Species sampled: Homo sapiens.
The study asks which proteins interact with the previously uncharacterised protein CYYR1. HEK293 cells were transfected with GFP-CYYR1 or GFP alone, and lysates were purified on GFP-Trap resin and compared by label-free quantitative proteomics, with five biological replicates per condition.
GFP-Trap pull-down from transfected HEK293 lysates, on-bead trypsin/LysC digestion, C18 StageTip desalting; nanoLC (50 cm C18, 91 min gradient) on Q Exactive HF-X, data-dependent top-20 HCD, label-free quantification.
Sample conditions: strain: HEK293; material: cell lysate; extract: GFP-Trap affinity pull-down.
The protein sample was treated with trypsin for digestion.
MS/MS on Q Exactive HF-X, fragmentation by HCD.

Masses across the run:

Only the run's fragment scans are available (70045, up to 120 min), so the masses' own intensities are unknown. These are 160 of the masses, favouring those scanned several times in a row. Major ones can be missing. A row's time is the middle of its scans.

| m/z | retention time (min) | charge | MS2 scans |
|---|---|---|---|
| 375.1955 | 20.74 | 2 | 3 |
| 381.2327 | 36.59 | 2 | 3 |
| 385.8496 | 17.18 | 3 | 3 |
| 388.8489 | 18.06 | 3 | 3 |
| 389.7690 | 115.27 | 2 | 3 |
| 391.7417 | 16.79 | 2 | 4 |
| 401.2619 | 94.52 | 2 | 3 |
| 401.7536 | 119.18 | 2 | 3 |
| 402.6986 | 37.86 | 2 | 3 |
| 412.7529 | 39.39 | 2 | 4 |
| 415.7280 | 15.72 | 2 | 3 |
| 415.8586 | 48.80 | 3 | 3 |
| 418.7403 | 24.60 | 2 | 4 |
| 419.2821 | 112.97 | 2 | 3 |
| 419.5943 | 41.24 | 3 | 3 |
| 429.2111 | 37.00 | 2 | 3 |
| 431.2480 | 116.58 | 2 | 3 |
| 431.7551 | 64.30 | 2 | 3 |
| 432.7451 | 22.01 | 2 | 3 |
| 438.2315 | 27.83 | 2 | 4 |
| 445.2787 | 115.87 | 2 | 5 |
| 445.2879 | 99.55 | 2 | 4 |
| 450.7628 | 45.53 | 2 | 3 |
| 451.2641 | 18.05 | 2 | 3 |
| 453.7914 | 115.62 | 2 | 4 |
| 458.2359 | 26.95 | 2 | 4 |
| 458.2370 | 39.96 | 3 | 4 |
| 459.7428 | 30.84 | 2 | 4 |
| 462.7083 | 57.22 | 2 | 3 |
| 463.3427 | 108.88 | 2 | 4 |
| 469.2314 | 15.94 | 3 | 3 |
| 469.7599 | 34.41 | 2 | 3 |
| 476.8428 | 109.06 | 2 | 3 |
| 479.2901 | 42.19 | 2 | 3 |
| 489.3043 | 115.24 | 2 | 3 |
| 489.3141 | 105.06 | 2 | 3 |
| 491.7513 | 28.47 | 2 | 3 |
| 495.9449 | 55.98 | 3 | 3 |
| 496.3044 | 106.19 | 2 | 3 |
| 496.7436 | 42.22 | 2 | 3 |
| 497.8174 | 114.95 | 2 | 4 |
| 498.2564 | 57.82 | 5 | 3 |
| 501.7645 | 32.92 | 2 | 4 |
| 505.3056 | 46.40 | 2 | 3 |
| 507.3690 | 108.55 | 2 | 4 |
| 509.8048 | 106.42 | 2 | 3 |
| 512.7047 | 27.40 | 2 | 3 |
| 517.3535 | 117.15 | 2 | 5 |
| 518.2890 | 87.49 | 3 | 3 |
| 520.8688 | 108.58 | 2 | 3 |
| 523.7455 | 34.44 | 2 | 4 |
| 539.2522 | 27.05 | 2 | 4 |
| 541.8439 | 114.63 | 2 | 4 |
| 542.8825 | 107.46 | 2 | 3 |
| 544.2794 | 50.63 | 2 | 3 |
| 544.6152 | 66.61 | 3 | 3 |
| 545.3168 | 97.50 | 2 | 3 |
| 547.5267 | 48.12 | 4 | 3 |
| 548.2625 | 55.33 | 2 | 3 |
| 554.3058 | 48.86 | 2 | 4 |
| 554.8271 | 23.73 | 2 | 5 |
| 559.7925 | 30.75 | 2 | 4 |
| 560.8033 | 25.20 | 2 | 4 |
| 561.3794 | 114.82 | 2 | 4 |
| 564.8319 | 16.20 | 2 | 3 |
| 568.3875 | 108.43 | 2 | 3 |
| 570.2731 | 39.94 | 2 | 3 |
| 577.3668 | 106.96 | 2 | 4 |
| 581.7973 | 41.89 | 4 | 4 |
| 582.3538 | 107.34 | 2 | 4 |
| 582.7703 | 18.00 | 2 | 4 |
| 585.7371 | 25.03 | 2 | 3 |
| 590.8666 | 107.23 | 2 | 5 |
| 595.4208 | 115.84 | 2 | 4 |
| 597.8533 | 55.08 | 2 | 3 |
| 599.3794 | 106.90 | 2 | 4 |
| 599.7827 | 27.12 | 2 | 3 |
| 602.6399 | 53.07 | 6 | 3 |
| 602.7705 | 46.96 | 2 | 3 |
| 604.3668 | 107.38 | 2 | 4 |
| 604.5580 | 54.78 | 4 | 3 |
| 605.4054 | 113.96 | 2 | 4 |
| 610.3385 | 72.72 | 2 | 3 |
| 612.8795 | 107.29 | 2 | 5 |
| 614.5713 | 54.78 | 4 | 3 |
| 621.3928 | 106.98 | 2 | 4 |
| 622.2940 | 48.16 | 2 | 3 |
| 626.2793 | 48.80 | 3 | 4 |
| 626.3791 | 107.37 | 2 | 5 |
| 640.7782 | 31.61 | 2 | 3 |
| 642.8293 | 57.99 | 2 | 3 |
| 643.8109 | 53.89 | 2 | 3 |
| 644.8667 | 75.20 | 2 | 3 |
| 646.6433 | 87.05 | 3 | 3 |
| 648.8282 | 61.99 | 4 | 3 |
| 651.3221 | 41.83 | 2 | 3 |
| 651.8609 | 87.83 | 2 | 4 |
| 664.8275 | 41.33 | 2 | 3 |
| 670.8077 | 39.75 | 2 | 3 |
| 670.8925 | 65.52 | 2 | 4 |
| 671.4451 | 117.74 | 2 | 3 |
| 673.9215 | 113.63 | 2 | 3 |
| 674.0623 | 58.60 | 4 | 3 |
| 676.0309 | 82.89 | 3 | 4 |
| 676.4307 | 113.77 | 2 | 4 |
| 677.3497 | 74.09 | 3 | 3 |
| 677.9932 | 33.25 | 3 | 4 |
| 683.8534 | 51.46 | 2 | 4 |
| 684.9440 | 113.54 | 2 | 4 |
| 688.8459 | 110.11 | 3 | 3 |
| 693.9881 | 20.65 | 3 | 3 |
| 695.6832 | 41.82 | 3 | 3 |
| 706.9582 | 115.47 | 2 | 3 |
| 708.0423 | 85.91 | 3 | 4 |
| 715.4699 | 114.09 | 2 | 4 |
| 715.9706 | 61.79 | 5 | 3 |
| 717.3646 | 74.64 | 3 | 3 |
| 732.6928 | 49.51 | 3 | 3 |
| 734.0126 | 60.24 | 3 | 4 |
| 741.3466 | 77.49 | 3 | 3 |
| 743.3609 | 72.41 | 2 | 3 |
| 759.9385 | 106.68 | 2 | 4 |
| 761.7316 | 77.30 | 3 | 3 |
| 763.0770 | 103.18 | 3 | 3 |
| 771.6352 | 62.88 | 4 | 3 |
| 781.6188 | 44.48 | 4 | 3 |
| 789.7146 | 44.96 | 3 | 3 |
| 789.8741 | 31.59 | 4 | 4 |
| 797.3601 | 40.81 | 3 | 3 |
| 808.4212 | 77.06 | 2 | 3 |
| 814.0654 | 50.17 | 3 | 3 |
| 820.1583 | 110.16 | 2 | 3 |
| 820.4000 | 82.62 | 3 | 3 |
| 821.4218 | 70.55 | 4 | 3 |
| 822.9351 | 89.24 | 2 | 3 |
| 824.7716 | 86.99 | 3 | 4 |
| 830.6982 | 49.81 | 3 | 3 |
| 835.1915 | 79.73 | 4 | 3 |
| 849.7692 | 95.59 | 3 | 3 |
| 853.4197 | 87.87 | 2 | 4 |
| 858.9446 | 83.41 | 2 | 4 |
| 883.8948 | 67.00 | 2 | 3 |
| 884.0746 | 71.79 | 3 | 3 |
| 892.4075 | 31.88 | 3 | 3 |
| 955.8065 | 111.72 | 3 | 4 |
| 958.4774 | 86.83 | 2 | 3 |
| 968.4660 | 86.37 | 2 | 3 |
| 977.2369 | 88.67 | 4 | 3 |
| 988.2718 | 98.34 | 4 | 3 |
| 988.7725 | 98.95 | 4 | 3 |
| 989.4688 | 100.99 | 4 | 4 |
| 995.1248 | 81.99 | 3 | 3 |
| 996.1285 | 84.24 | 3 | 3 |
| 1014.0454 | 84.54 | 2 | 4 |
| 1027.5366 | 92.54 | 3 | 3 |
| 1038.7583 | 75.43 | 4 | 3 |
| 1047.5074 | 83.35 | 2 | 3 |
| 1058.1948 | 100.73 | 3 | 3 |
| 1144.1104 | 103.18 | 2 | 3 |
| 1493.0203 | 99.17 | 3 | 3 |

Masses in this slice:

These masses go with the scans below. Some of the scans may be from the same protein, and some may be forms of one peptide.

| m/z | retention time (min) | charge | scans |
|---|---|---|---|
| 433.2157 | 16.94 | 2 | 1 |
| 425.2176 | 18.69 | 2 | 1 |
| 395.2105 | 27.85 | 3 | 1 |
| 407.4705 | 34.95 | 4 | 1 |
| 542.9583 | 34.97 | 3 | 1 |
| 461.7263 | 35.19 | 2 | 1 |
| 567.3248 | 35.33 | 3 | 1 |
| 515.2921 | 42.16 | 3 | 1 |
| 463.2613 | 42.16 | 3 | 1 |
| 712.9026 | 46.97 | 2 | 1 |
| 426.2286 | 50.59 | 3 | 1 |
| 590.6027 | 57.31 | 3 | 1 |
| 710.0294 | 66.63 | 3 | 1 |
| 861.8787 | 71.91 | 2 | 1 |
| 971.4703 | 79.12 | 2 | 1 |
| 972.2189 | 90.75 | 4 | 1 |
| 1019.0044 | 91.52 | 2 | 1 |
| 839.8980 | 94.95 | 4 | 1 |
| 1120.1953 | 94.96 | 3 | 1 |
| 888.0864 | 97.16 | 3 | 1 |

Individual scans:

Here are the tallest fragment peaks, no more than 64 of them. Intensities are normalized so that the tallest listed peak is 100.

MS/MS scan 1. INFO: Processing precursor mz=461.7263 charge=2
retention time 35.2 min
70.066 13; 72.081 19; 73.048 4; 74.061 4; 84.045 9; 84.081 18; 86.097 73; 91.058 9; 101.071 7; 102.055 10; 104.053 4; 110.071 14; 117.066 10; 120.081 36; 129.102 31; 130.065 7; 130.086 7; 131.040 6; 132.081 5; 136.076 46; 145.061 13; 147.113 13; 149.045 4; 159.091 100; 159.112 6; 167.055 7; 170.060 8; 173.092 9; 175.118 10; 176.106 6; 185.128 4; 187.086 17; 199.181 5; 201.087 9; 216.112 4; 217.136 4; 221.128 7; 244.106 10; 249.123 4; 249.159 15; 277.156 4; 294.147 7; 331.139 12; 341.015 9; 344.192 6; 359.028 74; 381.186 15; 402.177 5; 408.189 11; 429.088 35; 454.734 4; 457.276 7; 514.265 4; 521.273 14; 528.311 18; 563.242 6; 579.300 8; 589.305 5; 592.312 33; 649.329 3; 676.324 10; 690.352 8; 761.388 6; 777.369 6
Likeliest peptide: SGWALNM(+15.99)K, firm, 99%
Explained peaks: 159.09: immonium W | 86.10: immonium L/I | 592.31: y5 | 129.10: y1-H2O | 84.08: immonium K-NH3 | 528.31: y5-CH4SO | 381.19: y6-NH3^2 | 521.27: y4 | 147.11: y1 | 145.06: b2 | 331.14: b3 | 408.19: y3 | 117.07: a2 | 457.28: y4-CH4SO | 294.15: y2 | 130.09: y1-NH3 | 344.19: y3-CH4SO | 402.18: b4 | 104.05: immonium M

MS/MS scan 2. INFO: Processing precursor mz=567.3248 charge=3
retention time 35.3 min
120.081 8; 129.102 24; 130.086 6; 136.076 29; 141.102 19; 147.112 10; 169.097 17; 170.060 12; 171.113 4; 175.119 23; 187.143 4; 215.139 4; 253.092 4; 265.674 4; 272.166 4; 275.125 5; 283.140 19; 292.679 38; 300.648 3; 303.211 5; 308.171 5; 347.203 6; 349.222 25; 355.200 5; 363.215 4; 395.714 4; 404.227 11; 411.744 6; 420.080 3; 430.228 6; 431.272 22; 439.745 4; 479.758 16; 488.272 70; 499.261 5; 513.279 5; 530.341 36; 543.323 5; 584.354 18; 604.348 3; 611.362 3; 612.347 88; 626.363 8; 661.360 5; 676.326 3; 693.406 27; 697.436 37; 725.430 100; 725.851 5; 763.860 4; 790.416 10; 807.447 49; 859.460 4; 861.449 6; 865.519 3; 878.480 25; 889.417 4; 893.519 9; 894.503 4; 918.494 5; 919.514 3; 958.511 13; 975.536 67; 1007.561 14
Likeliest peptide: VGREGIIPANYVQKR, firm, 99%
Explained peaks: 725.43: b7 | 612.35: b6 | 488.27: y8^2 | 975.54: y8 | 807.45: y6 | 697.44: a7 | 530.34: y4 | 136.08: immonium Y | 693.41: y5 | 878.48: y7 | 129.10: a2 | 175.12: y1 | 431.27: y3 | 283.14: internal PAN | 141.10: internal PA-CO | 584.35: a6 | 169.10: internal PA | 479.76: y8-NH3^2 | 1007.56: b10 | 958.51: y8-NH3 | 404.23: y6^2 | 790.42: y6-NH3 | 893.52: b9 | 411.74: b8^2 | 861.45: y7-NH3 | 347.20: y5^2 | 303.21: y2 | 499.26: b5 | 395.71: y6-NH3^2 | 363.22: b7^2 | 265.67: y4^2 | 439.75: y7^2 | 171.11: internal GI | 865.52: a9

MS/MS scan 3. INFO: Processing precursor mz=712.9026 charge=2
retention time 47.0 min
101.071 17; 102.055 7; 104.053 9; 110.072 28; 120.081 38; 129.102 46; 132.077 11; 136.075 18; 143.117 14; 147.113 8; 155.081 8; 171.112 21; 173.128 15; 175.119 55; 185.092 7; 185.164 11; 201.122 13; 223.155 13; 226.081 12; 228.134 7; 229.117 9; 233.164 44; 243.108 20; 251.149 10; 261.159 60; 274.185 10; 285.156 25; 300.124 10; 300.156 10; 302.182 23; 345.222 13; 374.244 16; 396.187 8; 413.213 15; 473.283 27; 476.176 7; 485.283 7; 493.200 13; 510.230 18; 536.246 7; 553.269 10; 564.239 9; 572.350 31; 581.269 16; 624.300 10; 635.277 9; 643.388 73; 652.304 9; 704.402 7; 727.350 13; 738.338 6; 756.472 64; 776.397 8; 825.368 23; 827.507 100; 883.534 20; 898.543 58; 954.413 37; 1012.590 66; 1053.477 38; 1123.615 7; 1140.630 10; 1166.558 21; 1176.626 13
Likeliest peptide: LGNQNAALAVQAVR, firm, 99%
Explained peaks: 827.51: y8 | 643.39: y6 | 1012.59: y10 | 756.47: y7 | 898.54: y9 | 175.12: y1 | 572.35: y5 | 473.28: y4 | 285.16: b3 | 171.11: b2 | 243.11: internal NQ | 510.23: b5-NH3 | 101.07: immonium Q | 581.27: b6-NH3 | 413.21: b4 | 143.12: a2 | 345.22: y3 | 274.19: y2 | 1140.63: y11 | 652.30: b7-NH3 | 396.19: b4-NH3 | 228.13: internal VQ | 1123.62: y11-NH3
Further peaks fit a co-eluting peptide: LFIVESNSSSSTR (2+), giving 261.16: b2 | 374.24: b3 | 738.34: y7 | 825.37: y8 | 954.41: y9 | 1053.48: y10 | 1166.56: y11

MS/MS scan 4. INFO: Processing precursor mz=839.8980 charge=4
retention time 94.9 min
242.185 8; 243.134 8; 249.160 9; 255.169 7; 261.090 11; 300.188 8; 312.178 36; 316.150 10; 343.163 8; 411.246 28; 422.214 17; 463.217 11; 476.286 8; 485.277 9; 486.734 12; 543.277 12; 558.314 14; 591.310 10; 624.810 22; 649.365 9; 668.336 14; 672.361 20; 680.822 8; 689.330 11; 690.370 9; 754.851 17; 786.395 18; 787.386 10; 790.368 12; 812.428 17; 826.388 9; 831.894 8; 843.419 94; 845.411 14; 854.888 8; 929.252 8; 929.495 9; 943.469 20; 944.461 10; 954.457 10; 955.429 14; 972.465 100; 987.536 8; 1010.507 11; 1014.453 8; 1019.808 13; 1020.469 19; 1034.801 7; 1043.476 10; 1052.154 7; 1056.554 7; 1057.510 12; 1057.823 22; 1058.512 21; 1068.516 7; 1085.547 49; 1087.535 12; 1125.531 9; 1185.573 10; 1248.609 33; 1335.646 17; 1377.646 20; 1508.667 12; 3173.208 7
Likeliest peptide: SVLGGDCLLKFSLDVCE(-18.01)AM(+15.99)EYLEGNNFVHR, speculative, 10% or SVLGGDCLLKFS(-18.01)LDVCEAM(+15.99)EYLEGNNFVHR, speculative, 10% or SVLGGD(-18.01)CLLKFSLDVCEAM(+15.99)EYLEGNNFVHR, speculative, 10% or SVLGGDCLLKFSLD(-18.01)VCEAM(+15.99)EYLEGNNFVHR, speculative, 10%
These differ only in where the modification sits.
Explained peaks (best match): 972.47: y8 | 843.42: y7 | 1085.55: y9 | 312.18: y2 | 1248.61: y10 | 411.25: y3 | 624.81: y10^2 | 672.36: y5 | 1377.65: y11 | 786.40: y6 | 422.21: y7^2 | 955.43: y8-NH3 | 558.31: y4 | 1019.81: y27^3 | 543.28: y9^2 | 486.73: y8^2 | 463.22: internal FSLD | 689.33: y11^2 | 954.46: y8-H2O | 316.15: internal SLD | 826.39: y7-NH3 | 243.13: internal LE | 343.16: internal LGGD | 680.82: y11-NH3^2 | 300.19: b3 | 476.29: internal LKFS | 242.19: internal LK | 1068.52: y9-NH3

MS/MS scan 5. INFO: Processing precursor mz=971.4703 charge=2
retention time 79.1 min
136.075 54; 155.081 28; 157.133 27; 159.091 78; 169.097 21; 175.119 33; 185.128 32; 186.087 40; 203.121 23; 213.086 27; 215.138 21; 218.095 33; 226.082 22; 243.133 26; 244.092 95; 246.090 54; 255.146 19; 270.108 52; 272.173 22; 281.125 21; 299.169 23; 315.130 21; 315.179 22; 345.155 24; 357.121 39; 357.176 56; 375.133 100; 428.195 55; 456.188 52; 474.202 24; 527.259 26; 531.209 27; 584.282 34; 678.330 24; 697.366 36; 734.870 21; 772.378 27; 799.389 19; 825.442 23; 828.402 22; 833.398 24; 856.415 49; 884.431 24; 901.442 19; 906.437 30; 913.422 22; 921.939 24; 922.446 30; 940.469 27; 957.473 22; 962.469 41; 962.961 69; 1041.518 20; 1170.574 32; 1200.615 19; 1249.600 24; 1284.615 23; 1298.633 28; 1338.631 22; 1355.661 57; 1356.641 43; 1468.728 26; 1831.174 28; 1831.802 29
Likeliest peptide: VPCSTVPVTTEVSYAGCTK, tentative, 60%
Explained peaks: 962.96: prec-NH3^2 | 1355.66: y13 | 136.08: immonium Y | 962.47: prec-H2O^2 | 922.45: y18^2+i | 921.94: y18^2 | 678.33: y13^2 | 1338.63: y13-NH3 | 913.42: y18-NH3^2 | 828.40: y8

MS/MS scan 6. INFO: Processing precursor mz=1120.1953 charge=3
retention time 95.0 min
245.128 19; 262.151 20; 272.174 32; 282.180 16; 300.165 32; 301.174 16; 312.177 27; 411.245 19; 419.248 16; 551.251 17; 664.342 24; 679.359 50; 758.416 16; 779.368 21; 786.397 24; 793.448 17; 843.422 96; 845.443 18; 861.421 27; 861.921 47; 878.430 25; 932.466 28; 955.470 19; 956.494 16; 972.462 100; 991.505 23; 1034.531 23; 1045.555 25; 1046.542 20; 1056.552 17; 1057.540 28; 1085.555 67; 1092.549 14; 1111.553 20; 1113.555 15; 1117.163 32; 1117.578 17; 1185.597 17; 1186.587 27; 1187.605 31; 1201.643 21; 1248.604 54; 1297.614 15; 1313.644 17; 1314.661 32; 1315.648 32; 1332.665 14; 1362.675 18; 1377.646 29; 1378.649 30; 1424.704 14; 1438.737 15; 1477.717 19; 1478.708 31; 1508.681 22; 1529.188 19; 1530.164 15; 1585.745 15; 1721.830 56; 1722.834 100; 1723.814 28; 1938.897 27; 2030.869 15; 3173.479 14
Likeliest peptide: SVLGGDCLLKFSLDVCEAMEYLEGNNFVHR, good, 90%
Explained peaks: 972.46: y8 | 843.42: y7 | 1085.56: y9 | 1248.60: y10 | 1378.65: y11+i | 1377.65: y11 | 312.18: y2 | 786.40: y6 | 1508.68: y12 | 411.25: y3 | 282.18: b3-H2O

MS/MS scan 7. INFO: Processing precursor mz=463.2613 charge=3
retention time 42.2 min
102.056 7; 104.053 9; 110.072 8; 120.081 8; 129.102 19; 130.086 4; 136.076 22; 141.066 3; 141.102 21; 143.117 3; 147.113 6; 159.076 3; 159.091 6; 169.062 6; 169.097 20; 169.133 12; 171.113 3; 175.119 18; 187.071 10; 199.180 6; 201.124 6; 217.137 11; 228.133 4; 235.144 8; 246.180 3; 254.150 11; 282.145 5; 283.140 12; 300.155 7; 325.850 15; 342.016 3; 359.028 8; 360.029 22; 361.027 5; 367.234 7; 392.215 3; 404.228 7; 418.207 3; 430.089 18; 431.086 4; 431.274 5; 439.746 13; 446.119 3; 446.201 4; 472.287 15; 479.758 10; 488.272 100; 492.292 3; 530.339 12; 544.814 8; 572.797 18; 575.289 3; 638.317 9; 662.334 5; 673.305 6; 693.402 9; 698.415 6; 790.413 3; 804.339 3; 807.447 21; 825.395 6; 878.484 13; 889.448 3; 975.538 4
Against scan 2, the neutral mass is about 312.19 Da lighter. Recurring here: scan 2's y4, y5, y6, y6^2, y7, y7^2, y8 and y8^2. Moved by the same mass: scan 2's b5 to 187.07 (b2 here), b6 to 300.16 (b3 here).
Likeliest peptide: EGIIPANYVQKR, firm, 99%
Explained peaks: 488.27: y8^2 | 136.08: immonium Y | 141.10: internal PA-CO | 807.45: y6 | 169.10: internal PA | 175.12: y1 | 878.48: y7 | 439.75: y7^2 | 283.14: internal PAN | 530.34: y4 | 479.76: y8-NH3^2 | 187.07: b2 | 693.40: y5 | 544.81: y9^2 | 404.23: y6^2 | 102.06: a1 | 300.16: b3 | 169.06: b2-H2O | 282.15: b3-H2O | 431.27: y3 | 975.54: y8 | 228.13: internal VQ | 446.20: internal PANY | 171.11: internal GI | 143.12: internal GI-CO | 790.41: y6-NH3 | 159.08: a2

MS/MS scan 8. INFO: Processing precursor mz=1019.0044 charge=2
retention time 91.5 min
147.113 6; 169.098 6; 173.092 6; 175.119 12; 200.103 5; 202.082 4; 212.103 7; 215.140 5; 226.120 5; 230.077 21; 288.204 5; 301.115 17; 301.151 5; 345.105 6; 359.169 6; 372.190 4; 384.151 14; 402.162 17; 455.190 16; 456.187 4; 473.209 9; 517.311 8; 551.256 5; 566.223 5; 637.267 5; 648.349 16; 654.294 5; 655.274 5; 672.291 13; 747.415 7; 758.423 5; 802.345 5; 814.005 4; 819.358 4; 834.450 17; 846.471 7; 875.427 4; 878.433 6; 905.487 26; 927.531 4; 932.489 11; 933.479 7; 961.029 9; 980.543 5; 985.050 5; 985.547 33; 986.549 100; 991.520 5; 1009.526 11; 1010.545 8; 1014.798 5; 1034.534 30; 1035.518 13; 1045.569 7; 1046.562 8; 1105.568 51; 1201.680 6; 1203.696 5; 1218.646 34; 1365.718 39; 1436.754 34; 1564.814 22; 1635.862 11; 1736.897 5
Likeliest peptide: NDATAQAFLAEASVMTQLR, firm, 99%
Explained peaks: 1105.57: y10 | 1365.72: y12 | 1218.65: y11 | 1436.75: y13 | 1034.53: y9 | 905.49: y8 | 1564.81: y14 | 230.08: b2 | 834.45: y7 | 402.16: b4 | 301.12: b3 | 455.19: b5-H2O | 648.35: y5 | 384.15: b4-H2O | 672.29: b7 | 175.12: y1 | 1635.86: y15 | 517.31: y4 | 747.42: y6 | 173.09: internal AT | 655.27: b7-NH3 | 1736.90: y16 | 200.10: internal AQ | 288.20: y2 | 301.15: internal TAQ | 819.36: b8 | 202.08: a2 | 372.19: internal ATAQ

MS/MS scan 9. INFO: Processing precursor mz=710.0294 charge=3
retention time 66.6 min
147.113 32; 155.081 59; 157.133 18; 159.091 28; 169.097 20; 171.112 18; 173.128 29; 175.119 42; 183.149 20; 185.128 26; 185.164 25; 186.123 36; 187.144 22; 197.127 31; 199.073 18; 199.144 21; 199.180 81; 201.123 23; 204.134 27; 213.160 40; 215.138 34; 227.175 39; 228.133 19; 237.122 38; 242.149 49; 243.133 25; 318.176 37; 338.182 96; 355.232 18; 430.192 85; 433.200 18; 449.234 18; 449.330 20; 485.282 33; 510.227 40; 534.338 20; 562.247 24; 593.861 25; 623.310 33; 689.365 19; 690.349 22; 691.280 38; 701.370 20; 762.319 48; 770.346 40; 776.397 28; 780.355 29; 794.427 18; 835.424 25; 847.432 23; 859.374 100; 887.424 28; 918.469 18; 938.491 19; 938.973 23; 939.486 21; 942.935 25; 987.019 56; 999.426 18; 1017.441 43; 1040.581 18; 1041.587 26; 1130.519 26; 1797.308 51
Likeliest peptide: LLQTIGKGEFGDVM(+15.99)LGDYR, good, 90%
Explained peaks: 338.18: y2 | 199.18: a2 | 175.12: y1 | 510.23: y4 | 770.35: y6 | 227.18: b2 | 623.31: y5 | 780.36: y14^2 | 887.42: y16^2 | 942.94: y17-NH3^2 | 355.23: b3
Further peaks fit a co-eluting peptide: GALEGLPRPPPPVKVVVLGTPAEEDGGGK (4+), giving 147.11: y1 | 204.13: y2 | 242.15: b3 | 318.18: y4 | 433.20: y5 | 562.25: y6 | 762.32: y8 | 859.37: y9 | 1017.44: y11 | 1130.52: y12

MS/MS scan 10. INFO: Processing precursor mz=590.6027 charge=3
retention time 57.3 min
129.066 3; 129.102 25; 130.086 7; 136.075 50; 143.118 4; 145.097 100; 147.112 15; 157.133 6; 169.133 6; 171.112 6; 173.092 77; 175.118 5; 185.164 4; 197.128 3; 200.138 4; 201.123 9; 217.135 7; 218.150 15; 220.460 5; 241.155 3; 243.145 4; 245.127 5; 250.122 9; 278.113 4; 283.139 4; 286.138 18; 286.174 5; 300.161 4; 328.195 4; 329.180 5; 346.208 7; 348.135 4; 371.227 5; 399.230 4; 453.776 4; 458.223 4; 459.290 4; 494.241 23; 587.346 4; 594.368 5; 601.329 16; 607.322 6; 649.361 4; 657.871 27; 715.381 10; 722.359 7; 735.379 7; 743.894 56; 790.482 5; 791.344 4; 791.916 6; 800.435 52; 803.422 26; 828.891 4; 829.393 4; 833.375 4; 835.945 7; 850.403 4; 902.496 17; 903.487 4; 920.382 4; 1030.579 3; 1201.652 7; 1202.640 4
Likeliest peptide: YNFHGTAEQDLPFCK, firm, 99%
Explained peaks: 136.08: immonium Y | 129.10: y1-H2O | 494.24: y4 | 147.11: y1 | 250.12: y2 | 130.09: y1-NH3 | 722.36: y6 | 607.32: y5 | 920.38: b8 | 791.34: b7 | 833.38: y7-NH3 | 850.40: y7 | 278.11: b2
Further peaks fit a co-eluting peptide: TALGDIGNKVSEQLQAK (3+), giving 173.09: b2 | 218.15: y2 | 286.17: b3 | 346.21: y3 | 458.22: b5 | 459.29: y4 | 587.35: y5 | 803.42: y7 | 902.50: y8 | 1030.58: y9 | 1201.65: y11

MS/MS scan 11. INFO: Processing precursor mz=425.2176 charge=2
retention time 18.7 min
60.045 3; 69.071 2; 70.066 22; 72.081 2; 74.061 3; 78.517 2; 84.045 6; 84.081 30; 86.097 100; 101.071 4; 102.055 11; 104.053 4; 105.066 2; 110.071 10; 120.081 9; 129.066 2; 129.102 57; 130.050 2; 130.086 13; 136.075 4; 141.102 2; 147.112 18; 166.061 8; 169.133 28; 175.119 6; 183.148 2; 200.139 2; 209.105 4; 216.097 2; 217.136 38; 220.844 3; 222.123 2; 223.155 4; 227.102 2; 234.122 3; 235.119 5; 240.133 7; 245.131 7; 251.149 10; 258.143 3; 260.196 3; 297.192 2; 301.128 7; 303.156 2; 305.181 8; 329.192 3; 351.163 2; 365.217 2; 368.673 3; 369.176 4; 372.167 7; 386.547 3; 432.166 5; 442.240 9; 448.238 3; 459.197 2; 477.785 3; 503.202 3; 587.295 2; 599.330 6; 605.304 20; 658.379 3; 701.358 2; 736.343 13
Likeliest peptide: IMYHASK, firm, 98%
Explained peaks: 86.10: immonium L/I | 129.10: y1-H2O | 217.14: a2 | 84.08: immonium K-NH3 | 605.30: y5 | 147.11: y1 | 130.09: y1-NH3 | 736.34: y6 | 110.07: immonium H | 442.24: y4 | 305.18: y3 | 301.13: internal YH | 372.17: internal YHA | 245.13: b2 | 432.17: internal MYH | 136.08: immonium Y | 209.11: internal HA | 104.05: immonium M | 368.67: y6^2 | 503.20: internal MYHA | 60.05: immonium S | 303.16: y5^2 | 459.20: internal YHAS | 587.30: y5-H2O

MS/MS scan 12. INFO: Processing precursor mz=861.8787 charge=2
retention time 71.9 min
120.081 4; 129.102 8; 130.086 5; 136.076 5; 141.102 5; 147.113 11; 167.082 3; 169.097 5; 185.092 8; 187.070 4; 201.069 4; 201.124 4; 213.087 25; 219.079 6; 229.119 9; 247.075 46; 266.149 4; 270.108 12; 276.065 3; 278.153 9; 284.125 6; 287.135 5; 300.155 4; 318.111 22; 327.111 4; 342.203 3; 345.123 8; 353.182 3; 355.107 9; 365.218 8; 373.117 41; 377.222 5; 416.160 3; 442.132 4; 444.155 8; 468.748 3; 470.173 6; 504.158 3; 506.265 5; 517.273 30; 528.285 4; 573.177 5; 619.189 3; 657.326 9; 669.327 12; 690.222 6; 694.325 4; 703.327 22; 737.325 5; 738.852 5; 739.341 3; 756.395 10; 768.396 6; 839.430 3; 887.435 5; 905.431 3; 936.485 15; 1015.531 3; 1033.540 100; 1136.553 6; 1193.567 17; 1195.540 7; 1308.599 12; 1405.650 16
Likeliest peptide: MDAPDGCPPAVYEVMK, firm, 99%
Explained peaks: 1033.54: y9 | 247.08: b2 | 373.12: internal PDGC | 517.27: y9^2 | 213.09: internal PD | 318.11: b3 | 703.33: y13^2 | 1193.57: y11 | 1405.65: y13 | 936.49: y8 | 1308.60: y12 | 270.11: internal PDG | 669.33: y5 | 147.11: y1 | 229.12: internal EV | 278.15: y2 | 657.33: internal PPAVYE | 185.09: internal PD-CO | 365.22: internal PPAV | 129.10: y1-H2O | 219.08: a2 | 1136.55: y10 | 470.17: internal PDGCP | 690.22: b7 | 284.13: internal DAP | 768.40: y6 | 506.27: y4 | 136.08: immonium Y | 141.10: internal AP-CO | 377.22: y3 | 169.10: internal AP | 738.85: y14^2 | 130.09: y1-NH3 | 187.07: internal DA | 201.07: internal CP | 694.33: y13-H2O^2 | 201.12: internal EV-CO | 266.15: internal PPA | 528.29: internal PPAVY | 276.07: internal DGC | 839.43: y7 | 468.75: y8^2 | 1015.53: y9-H2O

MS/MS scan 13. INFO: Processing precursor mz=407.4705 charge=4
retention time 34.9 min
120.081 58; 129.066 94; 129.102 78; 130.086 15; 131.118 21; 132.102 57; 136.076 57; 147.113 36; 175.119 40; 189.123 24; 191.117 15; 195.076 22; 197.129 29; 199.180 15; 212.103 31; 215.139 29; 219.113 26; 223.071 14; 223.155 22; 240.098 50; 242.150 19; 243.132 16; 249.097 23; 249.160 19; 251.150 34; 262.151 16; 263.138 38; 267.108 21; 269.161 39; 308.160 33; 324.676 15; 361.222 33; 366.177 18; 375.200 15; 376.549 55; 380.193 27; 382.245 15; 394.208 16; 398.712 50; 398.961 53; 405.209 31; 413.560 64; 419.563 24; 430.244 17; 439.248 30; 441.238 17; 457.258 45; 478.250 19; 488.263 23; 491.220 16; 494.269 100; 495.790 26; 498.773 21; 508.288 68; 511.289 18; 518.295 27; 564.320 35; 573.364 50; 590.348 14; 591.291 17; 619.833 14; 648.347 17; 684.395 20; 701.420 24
Likeliest peptide: EQLEHIKTHELHL, firm, 99%
Explained peaks: 508.29: internal EHIK | 132.10: y1 | 376.55: y9^3 | 240.10: b2-H2O | 457.26: y11^3 | 269.16: y2 | 564.32: y9^2 | 251.15: y2-H2O | 439.25: y7^2 | 380.19: internal LEH | 495.79: y8^2 | 419.56: y10^3 | 511.29: y4 | 648.35: y5 | 430.24: y7-H2O^2 | 375.20: y6^2 | 324.68: y5^2 | 382.25: y3 | 619.83: y10-H2O^2

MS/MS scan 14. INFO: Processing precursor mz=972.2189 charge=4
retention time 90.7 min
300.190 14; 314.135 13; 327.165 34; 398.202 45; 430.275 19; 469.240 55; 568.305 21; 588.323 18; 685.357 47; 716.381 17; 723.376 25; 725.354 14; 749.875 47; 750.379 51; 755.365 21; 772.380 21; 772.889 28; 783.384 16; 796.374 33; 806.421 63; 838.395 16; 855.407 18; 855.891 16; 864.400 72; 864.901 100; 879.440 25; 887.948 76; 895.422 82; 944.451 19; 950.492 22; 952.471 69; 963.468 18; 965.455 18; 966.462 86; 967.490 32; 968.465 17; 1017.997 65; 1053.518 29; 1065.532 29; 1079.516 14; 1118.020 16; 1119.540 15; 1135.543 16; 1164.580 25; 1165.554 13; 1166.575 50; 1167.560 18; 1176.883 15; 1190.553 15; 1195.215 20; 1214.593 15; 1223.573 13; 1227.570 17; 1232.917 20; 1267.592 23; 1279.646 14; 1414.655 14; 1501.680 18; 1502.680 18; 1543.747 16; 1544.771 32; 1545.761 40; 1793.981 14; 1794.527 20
Likeliest peptide: SVLGGDCLLKFSLDVCEAMEYLEGNNFVHRDLAAR with an M+1 precursor, good, 90%
Explained peaks: 887.95: y15^2 | 952.47: y16^2 | 1018.00: y17^2 | 806.42: y14^2 | 750.38: y13^2+i | 685.36: y12^2 | 749.88: y13^2 | 1053.52: y18^2 | 879.44: y15-NH3^2 | 1267.59: y22-H2O^2 | 430.28: y4 | 1118.02: y19^2 | 1176.88: y31^3 | 1119.54: y29^3 | 300.19: b3

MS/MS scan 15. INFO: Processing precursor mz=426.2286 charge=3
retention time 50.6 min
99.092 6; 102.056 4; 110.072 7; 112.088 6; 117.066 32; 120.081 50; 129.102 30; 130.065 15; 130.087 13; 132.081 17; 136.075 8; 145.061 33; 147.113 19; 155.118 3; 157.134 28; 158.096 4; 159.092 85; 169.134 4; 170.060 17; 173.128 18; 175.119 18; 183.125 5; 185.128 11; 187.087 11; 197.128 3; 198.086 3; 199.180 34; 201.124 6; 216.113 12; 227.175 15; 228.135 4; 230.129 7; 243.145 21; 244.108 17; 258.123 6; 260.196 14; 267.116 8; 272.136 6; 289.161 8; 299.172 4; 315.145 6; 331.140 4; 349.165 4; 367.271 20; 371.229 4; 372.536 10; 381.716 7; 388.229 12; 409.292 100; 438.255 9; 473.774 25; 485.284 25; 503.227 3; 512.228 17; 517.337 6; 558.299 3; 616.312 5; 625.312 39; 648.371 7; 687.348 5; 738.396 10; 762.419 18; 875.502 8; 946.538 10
Relative to scan 1, this peptide measures about 354.23 Da heavier. The peaks in common include that scan's b2, b3 and y1. Moved by the same mass: that scan's y2 to 648.37 (y5 here), y3 to 762.42 (y6 here), y4 to 875.50 (y7 here), y5 to 946.54 (y8 here).
Likeliest peptide: SGWALNMKELK, firm, 99%
Explained peaks: 159.09: immonium W | 145.06: b2 | 117.07: a2 | 129.10: y1-H2O | 473.77: y8^2 | 147.11: y1 | 762.42: y6 | 260.20: y2 | 130.09: y1-NH3 | 946.54: y8 | 438.26: y7^2 | 875.50: y7 | 381.72: y6^2 | 648.37: y5 | 517.34: y4 | 315.15: internal GWA | 331.14: b3 | 299.17: internal ALN | 102.06: immonium E | 371.23: y3-H2O | 503.23: internal NMKE | 558.30: y9-NH3^2

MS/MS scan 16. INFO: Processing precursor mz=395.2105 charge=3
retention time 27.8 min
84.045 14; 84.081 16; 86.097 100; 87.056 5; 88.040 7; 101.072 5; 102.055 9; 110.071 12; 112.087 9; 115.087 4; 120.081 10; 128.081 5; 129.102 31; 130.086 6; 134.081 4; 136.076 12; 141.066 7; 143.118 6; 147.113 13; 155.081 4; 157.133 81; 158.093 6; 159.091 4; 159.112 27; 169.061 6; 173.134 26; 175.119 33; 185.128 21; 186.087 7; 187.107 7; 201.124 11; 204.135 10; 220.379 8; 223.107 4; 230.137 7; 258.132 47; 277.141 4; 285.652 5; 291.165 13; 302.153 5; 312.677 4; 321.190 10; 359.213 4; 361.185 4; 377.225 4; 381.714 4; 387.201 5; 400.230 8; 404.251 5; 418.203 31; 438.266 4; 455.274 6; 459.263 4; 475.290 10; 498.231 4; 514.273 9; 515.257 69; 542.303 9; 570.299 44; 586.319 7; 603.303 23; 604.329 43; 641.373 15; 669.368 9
Likeliest peptide: DLRGQVPGGER, firm, 99%
Explained peaks: 86.10: immonium L/I | 515.26: y5 | 258.13: y5^2 | 570.30: b5 | 175.12: y1 | 418.20: y4 | 641.37: a6 | 84.05: immonium E-H2O | 201.12: a2 | 669.37: b6 | 102.06: immonium E | 112.09: immonium R-NH3 | 542.30: a5 | 88.04: a1 | 455.27: internal LRGQ | 158.09: y1-NH3 | 101.07: immonium Q | 285.65: b5^2 | 277.14: b5-NH3^2 | 498.23: y5-NH3 | 361.19: y3

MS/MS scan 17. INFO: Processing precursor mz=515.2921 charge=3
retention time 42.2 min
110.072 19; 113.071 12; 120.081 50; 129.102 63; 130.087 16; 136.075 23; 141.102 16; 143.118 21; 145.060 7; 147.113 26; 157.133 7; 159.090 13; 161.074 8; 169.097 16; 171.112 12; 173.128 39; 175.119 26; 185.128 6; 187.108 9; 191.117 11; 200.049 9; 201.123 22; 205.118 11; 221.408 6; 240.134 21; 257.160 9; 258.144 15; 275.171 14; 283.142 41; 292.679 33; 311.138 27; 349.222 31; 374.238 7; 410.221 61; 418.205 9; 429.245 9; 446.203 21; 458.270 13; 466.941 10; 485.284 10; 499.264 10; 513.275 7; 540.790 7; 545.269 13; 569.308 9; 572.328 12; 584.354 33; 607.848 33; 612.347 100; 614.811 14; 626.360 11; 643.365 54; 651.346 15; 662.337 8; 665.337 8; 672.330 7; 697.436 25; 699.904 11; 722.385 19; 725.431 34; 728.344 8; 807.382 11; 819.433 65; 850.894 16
Relative to scan 2, the neutral mass is about 156.10 Da lighter. Shared peaks include scan 2's b5, b6 and b7. Shifted by that mass: scan 2's y2 to 147.11 (y1 here), y3 to 275.17 (y2 here), y4 to 374.24 (y3 here), y6 to 651.35 (y5 here), y7 to 722.39 (y6 here).
Likeliest peptide: VGREGIIPANYVQK, firm, 99%
Explained peaks: 612.35: b6 | 819.43: y7 | 129.10: a2 | 410.22: y7^2 | 283.14: internal PAN | 725.43: b7 | 584.35: a6 | 147.11: y1 | 697.44: a7 | 136.08: immonium Y | 446.20: internal PANY | 722.39: y6 | 130.09: y1-NH3 | 258.14: y2-NH3 | 651.35: y5 | 275.17: y2 | 545.27: internal PANYV | 499.26: b5 | 257.16: y2-H2O | 374.24: y3

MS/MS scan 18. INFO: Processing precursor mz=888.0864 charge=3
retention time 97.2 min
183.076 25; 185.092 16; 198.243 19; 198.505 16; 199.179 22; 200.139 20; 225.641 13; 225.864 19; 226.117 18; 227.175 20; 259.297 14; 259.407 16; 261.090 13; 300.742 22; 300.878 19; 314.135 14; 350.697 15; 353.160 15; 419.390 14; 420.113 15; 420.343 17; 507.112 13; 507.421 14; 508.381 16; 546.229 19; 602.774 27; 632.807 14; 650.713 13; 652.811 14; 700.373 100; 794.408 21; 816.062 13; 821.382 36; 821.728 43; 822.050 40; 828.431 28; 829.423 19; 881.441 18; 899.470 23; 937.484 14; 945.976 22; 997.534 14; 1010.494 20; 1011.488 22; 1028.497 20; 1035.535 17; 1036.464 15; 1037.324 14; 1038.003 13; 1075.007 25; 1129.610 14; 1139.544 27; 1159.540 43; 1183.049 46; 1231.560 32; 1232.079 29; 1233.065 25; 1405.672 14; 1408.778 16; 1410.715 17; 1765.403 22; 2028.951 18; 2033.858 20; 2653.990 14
Likeliest peptide: (+42.01)-SAPSEEEEYARLVMEAQPEWLR, good, 90%
Explained peaks: 700.37: y5 | 1183.05: y19^2 | 1159.54: y9 | 1231.56: y20^2 | 828.43: y6 | 1139.54: y18^2 | 1075.01: y17^2 | 183.08: b2-H2O | 899.47: y7 | 1011.49: y8-NH3 | 945.98: y15^2 | 1028.50: y8 | 1010.49: y16^2 | 881.44: y14^2 | 350.70: y5^2 | 314.14: internal PSE

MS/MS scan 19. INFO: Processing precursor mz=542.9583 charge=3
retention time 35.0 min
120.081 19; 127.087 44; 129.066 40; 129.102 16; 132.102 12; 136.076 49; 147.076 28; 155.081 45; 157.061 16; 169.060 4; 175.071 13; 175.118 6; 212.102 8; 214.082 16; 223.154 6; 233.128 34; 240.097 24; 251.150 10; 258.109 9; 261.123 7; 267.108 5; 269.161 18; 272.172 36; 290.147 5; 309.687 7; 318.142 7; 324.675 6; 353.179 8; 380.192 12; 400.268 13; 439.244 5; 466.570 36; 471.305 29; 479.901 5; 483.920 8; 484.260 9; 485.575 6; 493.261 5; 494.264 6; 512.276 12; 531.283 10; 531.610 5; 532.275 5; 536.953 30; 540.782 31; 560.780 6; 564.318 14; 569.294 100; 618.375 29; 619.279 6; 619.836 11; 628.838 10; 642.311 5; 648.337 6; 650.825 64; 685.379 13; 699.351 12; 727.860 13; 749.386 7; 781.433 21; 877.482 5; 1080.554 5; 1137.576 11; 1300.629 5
Same neutral mass as scan 13, at another charge and at about the same time. Recurring here: scan 13's y1, y2, y5, y5^2, y7^2 and y9^2.
Likeliest peptide: EQLEHIKTHELHL, firm, 99%
Explained peaks: 536.95: prec-H2O^3 | 240.10: b2-H2O | 269.16: y2 | 564.32: y9^2 | 685.38: y11^2 | 132.10: y1 | 619.84: y10-H2O^2 | 628.84: y10^2 | 251.15: y2-H2O | 258.11: b2 | 353.18: b3-H2O | 749.39: y6 | 619.28: b5-H2O | 648.34: y5 | 324.68: y5^2 | 439.24: y7^2 | 877.48: y7
Further peaks fit a co-eluting peptide: SSGPYGGGGQYFAKPR (3+), giving 175.07: b2 | 175.12: y1 | 272.17: y2 | 471.31: y4 | 781.43: y6 | 1080.55: y10 | 1137.58: y11 | 1300.63: y12

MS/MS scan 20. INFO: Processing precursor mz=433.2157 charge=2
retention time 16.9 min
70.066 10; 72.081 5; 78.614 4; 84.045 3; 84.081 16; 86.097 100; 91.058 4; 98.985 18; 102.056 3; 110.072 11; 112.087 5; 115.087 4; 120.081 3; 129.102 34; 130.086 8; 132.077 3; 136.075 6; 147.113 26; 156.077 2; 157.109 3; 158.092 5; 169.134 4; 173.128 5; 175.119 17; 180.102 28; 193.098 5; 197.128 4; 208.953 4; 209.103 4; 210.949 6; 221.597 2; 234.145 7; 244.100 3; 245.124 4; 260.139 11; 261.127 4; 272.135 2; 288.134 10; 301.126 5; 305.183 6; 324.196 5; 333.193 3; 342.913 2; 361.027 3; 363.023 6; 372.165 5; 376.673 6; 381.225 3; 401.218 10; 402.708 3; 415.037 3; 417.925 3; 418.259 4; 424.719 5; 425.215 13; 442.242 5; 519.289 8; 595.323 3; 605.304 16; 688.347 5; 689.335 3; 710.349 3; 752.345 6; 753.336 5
Against scan 11, this peptide measures about 16.00 Da heavier. Shared peaks include that scan's y1, y3, y4 and y5. Shifted by that mass, divided by the ion's charge: that scan's b2 to 261.13, y6 to 752.35, y6^2 to 376.67.
Likeliest peptide: IM(+15.99)YHASK, firm, 99%
Explained peaks: 86.10: immonium L/I | 129.10: y1-H2O | 147.11: y1 | 605.30: y5 | 84.08: immonium K-NH3 | 425.22: y4-NH3 | 110.07: immonium H | 401.22: prec-CH4SO^2 | 130.09: y1-NH3 | 234.15: y2 | 136.08: immonium Y | 305.18: y3 | 752.35: y6 | 376.67: y6^2 | 442.24: y4 | 372.17: internal YHA | 197.13: b2-CH4SO | 261.13: b2 | 209.10: internal HA

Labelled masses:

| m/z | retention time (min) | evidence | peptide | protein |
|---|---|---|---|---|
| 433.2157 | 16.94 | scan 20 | IM(+15.99)YHASK | CSK |
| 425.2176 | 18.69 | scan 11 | IMYHASK | CSK |
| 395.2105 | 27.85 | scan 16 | DLRGQVPGGER | MCRIP1 |
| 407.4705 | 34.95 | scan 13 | EQLEHIKTHELHL | CSK |
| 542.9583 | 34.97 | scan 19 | EQLEHIKTHELHL | CSK |
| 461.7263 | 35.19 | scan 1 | SGWALNM(+15.99)K | CSK |
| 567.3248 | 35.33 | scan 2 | VGREGIIPANYVQKR | CSK |
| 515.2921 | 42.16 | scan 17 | VGREGIIPANYVQK | CSK |
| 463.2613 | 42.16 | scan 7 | EGIIPANYVQKR | CSK |
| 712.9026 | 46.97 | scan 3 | LGNQNAALAVQAVR | AGAP3 |
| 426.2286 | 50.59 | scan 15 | SGWALNMKELK | CSK |
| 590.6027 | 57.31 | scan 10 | YNFHGTAEQDLPFCK | CSK |
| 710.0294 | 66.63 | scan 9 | LLQTIGKGEFGDVM(+15.99)LGDYR | CSK |
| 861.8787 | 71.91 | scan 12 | MDAPDGCPPAVYEVMK | CSK |
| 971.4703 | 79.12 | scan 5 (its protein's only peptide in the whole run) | VPCSTVPVTTEVSYAGCTK (uncertain) | MUC2, if the peptide is right (rests on one peptide) |
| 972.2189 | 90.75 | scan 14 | SVLGGDCLLKFSLDVCEAMEYLEGNNFVHRDLAAR with an M+1 precursor | CSK |
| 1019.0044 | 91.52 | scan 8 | NDATAQAFLAEASVMTQLR | CSK |
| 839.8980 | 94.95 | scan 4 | SVLGGDCLLKFSLDVCE(-18.01)AM(+15.99)EYLEGNNFVHR (only a guess) | CSK, if the peptide is right |
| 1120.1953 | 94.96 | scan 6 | SVLGGDCLLKFSLDVCEAMEYLEGNNFVHR | CSK |
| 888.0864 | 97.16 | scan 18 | (+42.01)-SAPSEEEEYARLVMEAQPEWLR | BICD2 |

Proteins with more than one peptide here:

- Scans 1, 2, 6, 7, 8, 9, 10, 11, 12, 13, 14, 15, 17, 19 and 20: 13 peptides of Tyrosine-protein kinase CSK (CSK, P41240). These scans cover residues 18-32, 54-68, 131-137, 186-215, 226-244, 284-318, 405-420 and 438-450 of its 450 residues. Scan 4 may belong here too.